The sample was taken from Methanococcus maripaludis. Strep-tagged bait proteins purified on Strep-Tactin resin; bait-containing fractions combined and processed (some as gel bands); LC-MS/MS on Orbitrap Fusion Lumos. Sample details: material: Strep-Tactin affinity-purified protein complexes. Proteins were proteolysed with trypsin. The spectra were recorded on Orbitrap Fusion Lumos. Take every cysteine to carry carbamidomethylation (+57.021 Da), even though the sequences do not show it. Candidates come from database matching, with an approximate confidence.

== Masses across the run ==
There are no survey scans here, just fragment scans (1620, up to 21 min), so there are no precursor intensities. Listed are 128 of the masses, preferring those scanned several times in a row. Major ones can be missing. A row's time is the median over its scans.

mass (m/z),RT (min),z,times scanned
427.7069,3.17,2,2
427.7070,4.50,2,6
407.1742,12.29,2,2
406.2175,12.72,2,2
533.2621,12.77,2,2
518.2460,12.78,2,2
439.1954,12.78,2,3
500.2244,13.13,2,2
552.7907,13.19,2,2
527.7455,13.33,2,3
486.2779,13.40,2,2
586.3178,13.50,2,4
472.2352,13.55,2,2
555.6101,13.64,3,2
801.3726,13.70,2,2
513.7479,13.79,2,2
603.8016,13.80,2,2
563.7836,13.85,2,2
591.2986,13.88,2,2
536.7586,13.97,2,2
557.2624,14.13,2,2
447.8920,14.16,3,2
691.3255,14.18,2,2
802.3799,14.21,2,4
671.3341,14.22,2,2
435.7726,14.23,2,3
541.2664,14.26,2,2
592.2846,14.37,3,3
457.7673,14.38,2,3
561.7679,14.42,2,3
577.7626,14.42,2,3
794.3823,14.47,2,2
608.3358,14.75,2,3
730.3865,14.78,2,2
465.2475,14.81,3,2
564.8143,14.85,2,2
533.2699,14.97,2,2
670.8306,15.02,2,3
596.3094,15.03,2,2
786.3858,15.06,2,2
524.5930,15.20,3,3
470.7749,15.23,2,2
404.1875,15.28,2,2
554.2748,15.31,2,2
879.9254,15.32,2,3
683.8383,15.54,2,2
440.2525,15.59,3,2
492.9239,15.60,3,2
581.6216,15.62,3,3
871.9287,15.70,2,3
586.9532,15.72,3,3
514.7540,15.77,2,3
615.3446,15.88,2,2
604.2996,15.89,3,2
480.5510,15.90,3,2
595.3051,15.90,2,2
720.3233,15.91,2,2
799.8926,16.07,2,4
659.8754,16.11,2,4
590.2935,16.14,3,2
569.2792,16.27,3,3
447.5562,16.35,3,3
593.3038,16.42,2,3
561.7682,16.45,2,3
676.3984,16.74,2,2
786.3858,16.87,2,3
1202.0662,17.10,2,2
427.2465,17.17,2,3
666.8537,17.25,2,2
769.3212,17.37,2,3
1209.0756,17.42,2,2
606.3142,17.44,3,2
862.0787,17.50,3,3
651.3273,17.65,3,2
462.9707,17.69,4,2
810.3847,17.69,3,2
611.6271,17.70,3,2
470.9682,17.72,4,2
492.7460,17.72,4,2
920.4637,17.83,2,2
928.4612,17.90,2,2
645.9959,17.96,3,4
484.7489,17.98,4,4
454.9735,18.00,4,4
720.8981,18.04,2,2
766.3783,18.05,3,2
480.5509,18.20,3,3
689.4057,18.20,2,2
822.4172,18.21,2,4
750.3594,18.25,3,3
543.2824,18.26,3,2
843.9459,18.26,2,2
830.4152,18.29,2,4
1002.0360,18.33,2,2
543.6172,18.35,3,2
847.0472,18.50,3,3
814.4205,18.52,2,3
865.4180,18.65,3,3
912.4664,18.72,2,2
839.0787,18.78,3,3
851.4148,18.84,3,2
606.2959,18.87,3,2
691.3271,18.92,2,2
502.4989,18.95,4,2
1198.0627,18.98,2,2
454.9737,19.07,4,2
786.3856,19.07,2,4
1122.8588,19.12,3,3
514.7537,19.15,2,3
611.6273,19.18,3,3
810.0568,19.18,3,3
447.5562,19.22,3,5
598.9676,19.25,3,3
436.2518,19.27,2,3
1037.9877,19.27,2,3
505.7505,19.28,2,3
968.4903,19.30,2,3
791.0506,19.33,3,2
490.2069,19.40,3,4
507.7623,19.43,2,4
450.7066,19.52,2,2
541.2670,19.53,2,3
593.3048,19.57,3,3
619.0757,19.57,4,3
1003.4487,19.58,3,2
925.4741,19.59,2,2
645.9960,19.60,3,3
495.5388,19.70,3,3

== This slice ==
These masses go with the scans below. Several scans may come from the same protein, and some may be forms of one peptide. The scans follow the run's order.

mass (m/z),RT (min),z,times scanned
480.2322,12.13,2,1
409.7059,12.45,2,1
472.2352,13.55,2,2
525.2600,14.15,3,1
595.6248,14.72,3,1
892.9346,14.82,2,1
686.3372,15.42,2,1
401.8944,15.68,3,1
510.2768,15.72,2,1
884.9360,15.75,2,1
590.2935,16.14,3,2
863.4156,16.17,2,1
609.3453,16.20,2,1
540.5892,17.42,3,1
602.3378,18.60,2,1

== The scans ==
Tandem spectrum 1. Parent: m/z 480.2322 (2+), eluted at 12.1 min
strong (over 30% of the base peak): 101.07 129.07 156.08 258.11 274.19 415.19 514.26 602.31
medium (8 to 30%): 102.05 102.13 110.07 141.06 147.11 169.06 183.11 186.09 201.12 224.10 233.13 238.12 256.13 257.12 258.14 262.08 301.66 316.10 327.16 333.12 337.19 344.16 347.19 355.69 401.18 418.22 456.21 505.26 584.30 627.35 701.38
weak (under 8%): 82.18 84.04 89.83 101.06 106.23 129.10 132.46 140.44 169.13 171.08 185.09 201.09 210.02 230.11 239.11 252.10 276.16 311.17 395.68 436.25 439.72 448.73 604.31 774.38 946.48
Peptide call: ANM(+15.99)IVASTH - very strong
Assignments: 156.08 [y1], 257.12 [y2], 344.16 [y3], 415.19 [y4], 514.26 [y5], 627.35 [y6], 774.38 [y7], 186.09 [b2], 333.12 [b3], 239.11 [y2-18], 169.06 [b2-17], 316.10 [b3-17], 110.07 [H immonium]

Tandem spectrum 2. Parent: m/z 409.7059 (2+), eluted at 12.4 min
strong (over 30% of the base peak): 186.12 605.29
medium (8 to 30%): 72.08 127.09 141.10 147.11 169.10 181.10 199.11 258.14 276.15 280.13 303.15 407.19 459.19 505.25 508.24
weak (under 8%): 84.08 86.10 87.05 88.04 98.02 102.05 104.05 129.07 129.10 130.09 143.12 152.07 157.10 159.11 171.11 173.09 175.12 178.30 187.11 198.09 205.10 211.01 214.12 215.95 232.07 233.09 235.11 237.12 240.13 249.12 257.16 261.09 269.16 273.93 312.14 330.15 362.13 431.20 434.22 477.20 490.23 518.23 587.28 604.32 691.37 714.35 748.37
Peptide call: NVPTMEK - very strong
Assignments: 147.11 [y1], 276.15 [y2], 407.19 [y3], 508.24 [y4], 605.29 [y5], 303.15 [y5^2], 214.12 [b2], 129.10 [y1-18], 130.09 [y1-17], 258.14 [y2-18], 490.23 [y4-18], 587.28 [y5-18], 87.05 [a1], 186.12 [a2], 171.11 [internal PT-28], 181.10 [internal PT-18], 199.11 [internal PT], 205.10 [internal TM-28], 233.09 [internal TM], 261.09 [internal ME], 312.14 [internal PTM-18], 330.15 [internal PTM], 362.13 [internal TME], 459.19 [internal PTME], 72.08 [V immonium], 84.08 [K-17 immonium], 102.05 [E immonium], 104.05 [M immonium]

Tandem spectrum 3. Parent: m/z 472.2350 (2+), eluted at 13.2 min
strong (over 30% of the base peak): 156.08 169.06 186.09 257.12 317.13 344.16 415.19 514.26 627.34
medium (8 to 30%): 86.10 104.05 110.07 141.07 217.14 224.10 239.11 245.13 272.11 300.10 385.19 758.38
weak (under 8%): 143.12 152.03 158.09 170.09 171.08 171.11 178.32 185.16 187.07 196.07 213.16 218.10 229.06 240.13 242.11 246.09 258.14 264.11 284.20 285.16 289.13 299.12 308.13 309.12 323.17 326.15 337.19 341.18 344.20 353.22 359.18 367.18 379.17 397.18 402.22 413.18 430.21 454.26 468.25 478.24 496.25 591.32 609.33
Against scan 1, the neutral mass is about 15.99 Da lighter. Recurring here: that scan's b2, y1, y2, y3, y4, y5 and y6. Shifted by that mass: scan 1's b3 to 317.13, y7 to 758.38.
Peptide call: ANMIVASTH - very strong
Assignments: 156.08 [y1], 257.12 [y2], 344.16 [y3], 415.19 [y4], 514.26 [y5], 627.34 [y6], 758.38 [y7], 186.09 [b2], 317.13 [b3], 430.21 [b4], 239.11 [y2-18], 326.15 [y3-18], 397.18 [y4-18], 496.25 [y5-18], 609.33 [y6-18], 169.06 [b2-17], 299.12 [b3-18], 300.10 [b3-17], 413.18 [b4-17], 158.09 [a2], 289.13 [a3], 402.22 [a4], 143.12 [internal VA-28], 171.11 [internal VA], 185.16 [internal IV-28], 213.16 [internal IV], 217.14 [internal MI-28], 218.10 [internal NM-28], 240.13 [internal VAS-18], 245.13 [internal MI], 246.09 [internal NM], 258.14 [internal VAS], 284.20 [internal IVA], 344.20 [internal MIV], 86.10 [L/I immonium], 104.05 [M immonium], 110.07 [H immonium]

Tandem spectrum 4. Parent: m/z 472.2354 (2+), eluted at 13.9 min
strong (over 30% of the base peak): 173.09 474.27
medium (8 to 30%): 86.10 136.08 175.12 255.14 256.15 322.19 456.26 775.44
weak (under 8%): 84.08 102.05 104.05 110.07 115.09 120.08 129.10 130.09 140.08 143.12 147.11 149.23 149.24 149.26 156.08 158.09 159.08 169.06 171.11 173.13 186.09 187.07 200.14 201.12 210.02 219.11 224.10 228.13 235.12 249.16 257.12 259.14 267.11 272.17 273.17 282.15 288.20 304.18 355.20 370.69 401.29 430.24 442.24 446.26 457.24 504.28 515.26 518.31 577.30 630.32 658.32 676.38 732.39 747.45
Peptide call: no reliable match

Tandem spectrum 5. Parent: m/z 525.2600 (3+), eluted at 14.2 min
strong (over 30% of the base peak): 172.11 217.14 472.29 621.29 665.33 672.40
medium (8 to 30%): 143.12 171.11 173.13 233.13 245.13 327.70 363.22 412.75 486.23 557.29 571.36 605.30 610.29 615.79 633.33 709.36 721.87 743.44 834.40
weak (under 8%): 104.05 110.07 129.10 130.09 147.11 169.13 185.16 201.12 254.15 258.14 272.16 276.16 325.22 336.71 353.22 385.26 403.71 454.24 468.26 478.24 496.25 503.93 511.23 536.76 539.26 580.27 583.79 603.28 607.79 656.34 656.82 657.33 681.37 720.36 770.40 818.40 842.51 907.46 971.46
Peptide call: MIVASTHNVPTM(+15.99)EK - strong
Assignments: 147.11 [y1], 276.16 [y2], 621.29 [y5], 720.36 [y6], 834.40 [y7], 971.46 [y8], 486.23 [y8^2], 536.76 [y9^2], 580.27 [y10^2], 615.79 [y11^2], 665.33 [y12^2], 721.87 [y13^2], 245.13 [b2], 129.10 [y1-18], 130.09 [y1-17], 258.14 [y2-18], 557.29 [y5-64], 603.28 [y5-18], 770.40 [y7-64], 907.46 [y8-64], 454.24 [y8-64^2], 583.79 [y11-64^2], 633.33 [y12-64^2], 656.82 [y12-17^2], 217.14 [a2], 503.93 [precursor-64^3], 104.05 [M immonium], 110.07 [H immonium]

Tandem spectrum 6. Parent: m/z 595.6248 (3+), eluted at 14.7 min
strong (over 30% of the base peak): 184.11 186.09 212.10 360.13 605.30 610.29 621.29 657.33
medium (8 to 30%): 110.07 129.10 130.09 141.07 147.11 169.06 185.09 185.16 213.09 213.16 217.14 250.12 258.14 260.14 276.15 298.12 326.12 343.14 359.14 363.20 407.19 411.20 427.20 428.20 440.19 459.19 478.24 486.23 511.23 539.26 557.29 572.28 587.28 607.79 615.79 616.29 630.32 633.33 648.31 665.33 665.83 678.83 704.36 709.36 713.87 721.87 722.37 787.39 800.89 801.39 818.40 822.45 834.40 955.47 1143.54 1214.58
Relative to scan 2, this peptide measures about 966.46 Da heavier. Recurring here: that scan's y1, y2, y3 and y5.
Peptide call: (+26.02)-ANM(+15.99)IVASTHNVPTMEK - moderate
Assignments: 147.11 [y1], 276.15 [y2], 407.19 [y3], 605.30 [y5], 704.36 [y6], 818.40 [y7], 955.47 [y8], 478.24 [y8^2], 1143.54 [y10], 572.28 [y10^2], 1214.58 [y11], 607.79 [y11^2], 657.33 [y12^2], 713.87 [y13^2], 787.39 [y14^2], 212.10 [b2], 359.14 [b3], 129.10 [y1-18], 130.09 [y1-17], 258.14 [y2-18], 587.28 [y5-18], 184.11 [a2], 185.16 [internal IV-28], 213.16 [internal IV], 440.19 [internal STHN], 459.19 [internal PTME], 110.07 [H immonium]

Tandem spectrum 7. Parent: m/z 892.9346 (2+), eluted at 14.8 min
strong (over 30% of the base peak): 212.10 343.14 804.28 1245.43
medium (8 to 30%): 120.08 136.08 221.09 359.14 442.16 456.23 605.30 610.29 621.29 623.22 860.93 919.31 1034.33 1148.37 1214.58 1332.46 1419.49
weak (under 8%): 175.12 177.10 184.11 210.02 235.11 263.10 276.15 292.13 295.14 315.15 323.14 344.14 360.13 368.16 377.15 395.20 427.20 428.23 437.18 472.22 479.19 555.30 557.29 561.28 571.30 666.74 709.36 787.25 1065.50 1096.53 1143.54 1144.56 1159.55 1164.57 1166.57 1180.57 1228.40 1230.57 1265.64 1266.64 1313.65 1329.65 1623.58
Compared with scan 5, this peptide measures about 211.10 Da heavier. The peaks in common include that scan's y2 and y5. Shifted by that mass: that scan's b2 to 456.23 (b4 here).
Peptide call: (+26.02)-ANMIVASTHNVPTM(+15.99)EK - strong
Assignments: 276.15 [y2], 621.29 [y5], 1159.55 [y10], 1230.57 [y11], 1329.65 [y12], 212.10 [b2], 343.14 [b3], 456.23 [b4], 555.30 [b5], 1065.50 [b10], 1164.57 [b11], 557.29 [y5-64], 1166.57 [y11-64], 184.11 [a2], 315.15 [a3], 428.23 [a4], 860.93 [precursor-64^2]

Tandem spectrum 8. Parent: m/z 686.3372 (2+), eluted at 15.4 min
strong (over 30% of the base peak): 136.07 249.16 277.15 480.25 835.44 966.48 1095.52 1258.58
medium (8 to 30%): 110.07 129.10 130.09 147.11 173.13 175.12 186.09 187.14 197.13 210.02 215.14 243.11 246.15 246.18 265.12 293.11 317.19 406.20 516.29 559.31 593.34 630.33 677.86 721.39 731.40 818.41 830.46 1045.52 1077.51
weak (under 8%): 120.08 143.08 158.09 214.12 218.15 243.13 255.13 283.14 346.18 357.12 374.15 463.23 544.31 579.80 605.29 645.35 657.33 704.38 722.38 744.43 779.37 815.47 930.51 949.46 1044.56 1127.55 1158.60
Peptide call: IYEMNQIYAAR - very strong
Assignments: 175.12 [y1], 246.15 [y2], 317.19 [y3], 480.25 [y4], 593.34 [y5], 721.39 [y6], 835.44 [y7], 966.48 [y8], 1095.52 [y9], 1258.58 [y10], 277.15 [b2], 406.20 [b3], 158.09 [y1-17], 463.23 [y4-17], 704.38 [y6-17], 818.41 [y7-17], 949.46 [y8-17], 1077.51 [y9-18], 249.16 [a2], 143.08 [internal AA], 243.11 [internal NQ], 265.12 [internal YE-28], 293.11 [internal YE], 374.15 [internal MNQ], 136.07 [Y immonium]

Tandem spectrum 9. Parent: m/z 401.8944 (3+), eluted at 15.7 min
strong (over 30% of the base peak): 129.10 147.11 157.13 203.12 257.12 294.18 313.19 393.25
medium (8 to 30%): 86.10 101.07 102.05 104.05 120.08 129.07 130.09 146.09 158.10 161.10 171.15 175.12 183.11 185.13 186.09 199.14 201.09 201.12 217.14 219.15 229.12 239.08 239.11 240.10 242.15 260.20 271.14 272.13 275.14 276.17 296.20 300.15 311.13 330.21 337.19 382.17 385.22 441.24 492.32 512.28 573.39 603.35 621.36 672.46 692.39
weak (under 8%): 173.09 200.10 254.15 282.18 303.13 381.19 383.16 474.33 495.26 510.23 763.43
Peptide call: AIQQAAEVVFK - very strong
Assignments: 147.11 [y1], 294.18 [y2], 393.25 [y3], 492.32 [y4], 621.36 [y5], 692.39 [y6], 763.43 [y7], 185.13 [b2], 313.19 [b3], 441.24 [b4], 512.28 [b5], 129.10 [y1-18], 130.09 [y1-17], 276.17 [y2-18], 603.35 [y5-18], 495.26 [b5-17], 157.13 [a2], 171.15 [internal VV-28], 173.09 [internal AE-28], 199.14 [internal VV], 200.10 [internal QA], 201.09 [internal AE], 201.12 [internal EV-28], 229.12 [internal EV], 242.15 [internal IQ], 257.12 [internal QQ], 271.14 [internal QAA], 300.15 [internal AEV], 86.10 [L/I immonium], 101.07 [Q immonium], 102.05 [E immonium], 120.08 [F immonium]

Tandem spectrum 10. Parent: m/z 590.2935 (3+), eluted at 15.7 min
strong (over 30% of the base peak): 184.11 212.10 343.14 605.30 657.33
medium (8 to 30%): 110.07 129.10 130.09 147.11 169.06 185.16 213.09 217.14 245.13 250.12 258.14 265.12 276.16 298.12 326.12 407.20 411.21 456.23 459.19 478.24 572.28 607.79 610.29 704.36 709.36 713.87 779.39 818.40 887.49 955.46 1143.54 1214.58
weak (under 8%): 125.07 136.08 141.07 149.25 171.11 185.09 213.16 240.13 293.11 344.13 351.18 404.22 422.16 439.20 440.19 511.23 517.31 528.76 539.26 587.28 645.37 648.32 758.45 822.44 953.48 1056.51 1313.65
Against scan 7, the neutral mass is about 16.00 Da lighter. Shared peaks include scan 7's b2, b3, b4 and y2. Shifted by that mass: that scan's y5 to 605.30, y10 to 1143.54, y11 to 1214.58, y12 to 1313.65.
Peptide call: (+26.02)-ANMIVASTHNVPTMEK - moderate
Assignments: 147.11 [y1], 276.16 [y2], 407.20 [y3], 605.30 [y5], 704.36 [y6], 818.40 [y7], 955.46 [y8], 478.24 [y8^2], 1056.51 [y9], 528.76 [y9^2], 1143.54 [y10], 572.28 [y10^2], 1214.58 [y11], 607.79 [y11^2], 1313.65 [y12], 657.33 [y12^2], 713.87 [y13^2], 779.39 [y14^2], 212.10 [b2], 343.14 [b3], 456.23 [b4], 129.10 [y1-18], 130.09 [y1-17], 258.14 [y2-18], 587.28 [y5-18], 648.32 [y12-18^2], 326.12 [b3-17], 439.20 [b4-17], 184.11 [a2], 171.11 [internal VA], 185.16 [internal IV-28], 213.16 [internal IV], 217.14 [internal MI-28], 245.13 [internal MI], 351.18 [internal HNV], 440.19 [internal STHN], 459.19 [internal PTME], 110.07 [H immonium]

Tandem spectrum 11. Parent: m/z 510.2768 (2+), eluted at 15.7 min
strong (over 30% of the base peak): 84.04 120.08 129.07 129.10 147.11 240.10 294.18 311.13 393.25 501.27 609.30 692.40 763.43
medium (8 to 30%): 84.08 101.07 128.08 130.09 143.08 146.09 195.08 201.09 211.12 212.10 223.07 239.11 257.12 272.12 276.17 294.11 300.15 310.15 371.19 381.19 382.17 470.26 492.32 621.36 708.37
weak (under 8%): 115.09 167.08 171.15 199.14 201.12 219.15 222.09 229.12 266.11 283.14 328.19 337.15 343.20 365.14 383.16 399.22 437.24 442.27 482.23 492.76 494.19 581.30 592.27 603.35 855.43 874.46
Compared with scan 9, the neutral mass is about 184.12 Da lighter. Shared peaks include that scan's y1, y2, y3, y4, y5, y6 and y7. Shifted by that mass: scan 9's b4 to 257.12 (b2 here).
Peptide call: QQAAEVVFK - very strong
Assignments: 147.11 [y1], 294.18 [y2], 393.25 [y3], 492.32 [y4], 621.36 [y5], 692.40 [y6], 763.43 [y7], 257.12 [b2], 129.10 [y1-18], 130.09 [y1-17], 276.17 [y2-18], 603.35 [y5-18], 874.46 [y8-17], 437.24 [y8-18^2], 239.11 [b2-18], 240.10 [b2-17], 310.15 [b3-18], 311.13 [b3-17], 381.19 [b4-18], 382.17 [b4-17], 609.30 [b6-18], 708.37 [b7-18], 855.43 [b8-18], 101.07 [a1], 501.27 [precursor-18^2], 115.09 [internal AA-28], 143.08 [internal AA], 171.15 [internal VV-28], 199.14 [internal VV], 201.09 [internal AE], 201.12 [internal EV-28], 229.12 [internal EV], 272.12 [internal AAE], 300.15 [internal AEV], 328.19 [internal EVV], 371.19 [internal AAEV], 399.22 [internal AEVV], 84.04 [E-18 immonium], 84.08 [K-17 immonium], 120.08 [F immonium]

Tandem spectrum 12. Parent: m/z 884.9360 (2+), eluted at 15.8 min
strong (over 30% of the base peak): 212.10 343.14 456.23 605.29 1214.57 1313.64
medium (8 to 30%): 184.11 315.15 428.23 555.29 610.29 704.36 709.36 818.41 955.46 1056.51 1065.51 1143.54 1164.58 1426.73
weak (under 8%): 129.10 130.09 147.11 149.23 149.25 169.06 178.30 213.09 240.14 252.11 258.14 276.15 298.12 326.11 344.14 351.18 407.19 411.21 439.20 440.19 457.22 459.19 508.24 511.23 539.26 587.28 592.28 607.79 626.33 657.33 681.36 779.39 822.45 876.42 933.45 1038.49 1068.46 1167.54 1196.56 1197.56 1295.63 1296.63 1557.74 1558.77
Relative to scan 7, the neutral mass is about 16.00 Da lighter. The peaks in common include scan 7's b2, b3, b4, b5, b10, b11 and y2. Shifted by that mass: that scan's y5 to 605.29, y10 to 1143.54, y11 to 1214.57, y12 to 1313.64.
Peptide call: (+26.02)-ANMIVASTHNVPTMEK - strong
Assignments: 147.11 [y1], 276.15 [y2], 407.19 [y3], 508.24 [y4], 605.29 [y5], 704.36 [y6], 818.41 [y7], 955.46 [y8], 1056.51 [y9], 1143.54 [y10], 1214.57 [y11], 607.79 [y11^2], 1313.64 [y12], 657.33 [y12^2], 1426.73 [y13], 779.39 [y14^2], 212.10 [b2], 343.14 [b3], 456.23 [b4], 555.29 [b5], 626.33 [b6], 1065.51 [b10], 1164.58 [b11], 129.10 [y1-18], 130.09 [y1-17], 258.14 [y2-18], 587.28 [y5-18], 1038.49 [y9-18], 1196.56 [y11-18], 1295.63 [y12-18], 1296.63 [y12-17], 326.11 [b3-17], 439.20 [b4-17], 933.45 [b9-18], 184.11 [a2], 315.15 [a3], 428.23 [a4], 876.42 [precursor-17^2], 252.11 [internal HN], 351.18 [internal HNV], 440.19 [internal STHN], 459.19 [internal PTME], 1197.56 [y11-18 iso1]

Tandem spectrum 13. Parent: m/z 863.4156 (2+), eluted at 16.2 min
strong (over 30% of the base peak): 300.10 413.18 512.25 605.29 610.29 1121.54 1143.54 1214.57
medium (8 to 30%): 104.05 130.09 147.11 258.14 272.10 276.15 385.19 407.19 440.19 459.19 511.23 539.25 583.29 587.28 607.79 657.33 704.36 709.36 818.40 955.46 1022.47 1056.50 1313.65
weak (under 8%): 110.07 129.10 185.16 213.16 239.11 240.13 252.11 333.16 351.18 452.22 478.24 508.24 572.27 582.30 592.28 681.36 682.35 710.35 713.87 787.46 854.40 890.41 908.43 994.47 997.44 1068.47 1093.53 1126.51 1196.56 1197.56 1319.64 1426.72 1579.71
Compared with scan 12, this peptide measures about 43.04 Da lighter. Recurring here: that scan's y8, y9, y10, y11, y11^2, y12, y12^2 and y13. Moved by the same mass: scan 12's b3 to 300.10, b4 to 413.18, b5 to 512.25, b6 to 583.29, b10 to 1022.47.
Peptide call: AN(-17.03)MIVASTHNVPTMEK - moderate
Assignments: 147.11 [y1], 276.15 [y2], 407.19 [y3], 508.24 [y4], 605.29 [y5], 704.36 [y6], 818.40 [y7], 955.46 [y8], 478.24 [y8^2], 1056.50 [y9], 1143.54 [y10], 572.27 [y10^2], 1214.57 [y11], 607.79 [y11^2], 1313.65 [y12], 657.33 [y12^2], 1426.72 [y13], 713.87 [y13^2], 300.10 [b3], 413.18 [b4], 512.25 [b5], 583.29 [b6], 1022.47 [b10], 1121.54 [b11], 1319.64 [b13], 1579.71 [b15], 129.10 [y1-18], 130.09 [y1-17], 258.14 [y2-18], 587.28 [y5-18], 1126.51 [y10-17], 1196.56 [y11-18], 890.41 [b9-18], 272.10 [a3], 385.19 [a4], 994.47 [a10], 185.16 [internal IV-28], 213.16 [internal IV], 239.11 [internal TH], 252.11 [internal HN], 351.18 [internal HNV], 440.19 [internal STHN], 452.22 [internal THNV], 459.19 [internal PTME], 104.05 [M immonium], 110.07 [H immonium], 1197.56 [y11-18 iso1]

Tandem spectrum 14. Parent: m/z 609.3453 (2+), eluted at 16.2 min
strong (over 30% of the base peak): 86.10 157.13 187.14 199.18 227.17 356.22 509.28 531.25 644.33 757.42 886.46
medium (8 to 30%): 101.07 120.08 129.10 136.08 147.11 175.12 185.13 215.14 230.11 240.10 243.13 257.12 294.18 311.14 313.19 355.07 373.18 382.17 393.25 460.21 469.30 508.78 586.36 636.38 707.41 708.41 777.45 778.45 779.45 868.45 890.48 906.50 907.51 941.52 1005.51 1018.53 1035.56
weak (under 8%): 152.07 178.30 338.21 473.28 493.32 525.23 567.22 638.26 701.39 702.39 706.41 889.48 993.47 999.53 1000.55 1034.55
Peptide call: AIQQAAE(+14.02)VVFK - weak or AIQQAAEVIFK - very weak
More than one sequence is compatible with the scan.
Assignments under the best match: 147.11 [y1], 294.18 [y2], 393.25 [y3], 706.41 [y6], 777.45 [y7], 185.13 [b2], 313.19 [b3], 129.10 [y1-18], 906.50 [b9-18], 157.13 [a2], 86.10 [L/I immonium], 101.07 [Q immonium], 120.08 [F immonium]

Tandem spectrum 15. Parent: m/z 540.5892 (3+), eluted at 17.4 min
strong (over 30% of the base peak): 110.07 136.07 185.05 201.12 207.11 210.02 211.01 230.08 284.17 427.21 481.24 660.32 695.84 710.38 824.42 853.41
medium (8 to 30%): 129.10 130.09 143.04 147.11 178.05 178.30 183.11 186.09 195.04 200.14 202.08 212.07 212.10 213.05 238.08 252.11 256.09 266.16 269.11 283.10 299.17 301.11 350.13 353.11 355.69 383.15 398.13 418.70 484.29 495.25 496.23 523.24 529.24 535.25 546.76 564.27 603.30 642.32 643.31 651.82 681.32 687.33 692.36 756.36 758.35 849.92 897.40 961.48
Peptide call: DNANLMHNPESIHK - very strong
Assignments: 147.11 [y1], 284.17 [y2], 484.29 [y4], 710.38 [y6], 355.69 [y6^2], 824.42 [y7], 961.48 [y8], 481.24 [y8^2], 546.76 [y9^2], 603.30 [y10^2], 660.32 [y11^2], 695.84 [y12^2], 230.08 [b2], 301.11 [b3], 129.10 [y1-18], 130.09 [y1-17], 266.16 [y2-18], 692.36 [y6-18], 651.82 [y11-17^2], 687.33 [y12-17^2], 212.07 [b2-18], 213.05 [b2-17], 283.10 [b3-18], 398.13 [b4-17], 202.08 [a2], 183.11 [internal SI-18], 186.09 [internal NA], 201.12 [internal SI], 212.10 [internal NP], 252.11 [internal HN], 269.11 [internal MH], 299.17 [internal ANL], 383.15 [internal MHN], 496.23 [internal NLMH], 564.27 [internal PESIH], 110.07 [H immonium]

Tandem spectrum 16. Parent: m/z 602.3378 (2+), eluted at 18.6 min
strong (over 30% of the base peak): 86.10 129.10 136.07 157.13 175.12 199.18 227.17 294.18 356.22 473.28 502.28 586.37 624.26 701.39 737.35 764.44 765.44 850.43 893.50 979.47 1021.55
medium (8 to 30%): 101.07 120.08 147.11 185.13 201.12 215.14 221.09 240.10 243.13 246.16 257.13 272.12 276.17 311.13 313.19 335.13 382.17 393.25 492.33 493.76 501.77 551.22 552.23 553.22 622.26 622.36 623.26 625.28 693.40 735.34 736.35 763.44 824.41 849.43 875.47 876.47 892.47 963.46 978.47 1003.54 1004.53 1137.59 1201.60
The same neutral mass as scan 9, in a different charge state, but 3 min later. Recurring here: scan 9's b2, b3, y1, y2, y3, y4 and y7.
Peptide call: AIQQAAEVVFK - very strong
Assignments: 147.11 [y1], 294.18 [y2], 393.25 [y3], 492.33 [y4], 763.44 [y7], 185.13 [b2], 313.19 [b3], 129.10 [y1-18], 276.17 [y2-18], 501.77 [y9-17^2], 157.13 [a2], 86.10 [L/I immonium], 101.07 [Q immonium], 120.08 [F immonium]

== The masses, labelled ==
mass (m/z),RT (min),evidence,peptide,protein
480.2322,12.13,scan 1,ANM(+15.99)IVASTH,vhuA
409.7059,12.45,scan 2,NVPTMEK,vhuA
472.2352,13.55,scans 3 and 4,ANMIVASTH,vhuA
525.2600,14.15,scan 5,MIVASTHNVPTM(+15.99)EK,vhuA
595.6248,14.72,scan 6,(+26.02)-ANM(+15.99)IVASTHNVPTMEK (uncertain),"vhuA, if the peptide is right"
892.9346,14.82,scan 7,(+26.02)-ANMIVASTHNVPTM(+15.99)EK,vhuA
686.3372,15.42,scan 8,IYEMNQIYAAR,Ribonucleoside-triphosphate reductase (A0A7J9S1K7)
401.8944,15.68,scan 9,AIQQAAEVVFK,vhuA
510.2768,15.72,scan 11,QQAAEVVFK,vhuA
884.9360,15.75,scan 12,(+26.02)-ANMIVASTHNVPTMEK,vhuA
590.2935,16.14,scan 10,(+26.02)-ANMIVASTHNVPTMEK (uncertain),"vhuA, if the peptide is right"
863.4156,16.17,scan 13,AN(-17.03)MIVASTHNVPTMEK (uncertain),"vhuA, if the peptide is right"
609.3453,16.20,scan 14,AIQQAAE(+14.02)VVFK (only a guess),"vhuA, if the peptide is right"
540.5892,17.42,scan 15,DNANLMHNPESIHK,Ribonucleoside-triphosphate reductase (A0A7J9S1K7)
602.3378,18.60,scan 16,AIQQAAEVVFK,vhuA

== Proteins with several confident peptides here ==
- Scans 1, 2, 3, 5, 7, 9, 11, 12 and 16: 6 peptides of F420-non-reducing hydrogenase subunit alpha (vhuA, Q6LWL5). These scans cover residues 392-418 of its 418 residues. Scans 6, 10, 13 and 14 may belong here too.
- Scans 8 and 15: 2 peptides of Ribonucleoside-triphosphate reductase (HNP97_001646, A0A7J9S1K7). These scans cover residues 188-201 and 326-336 of its 770 residues.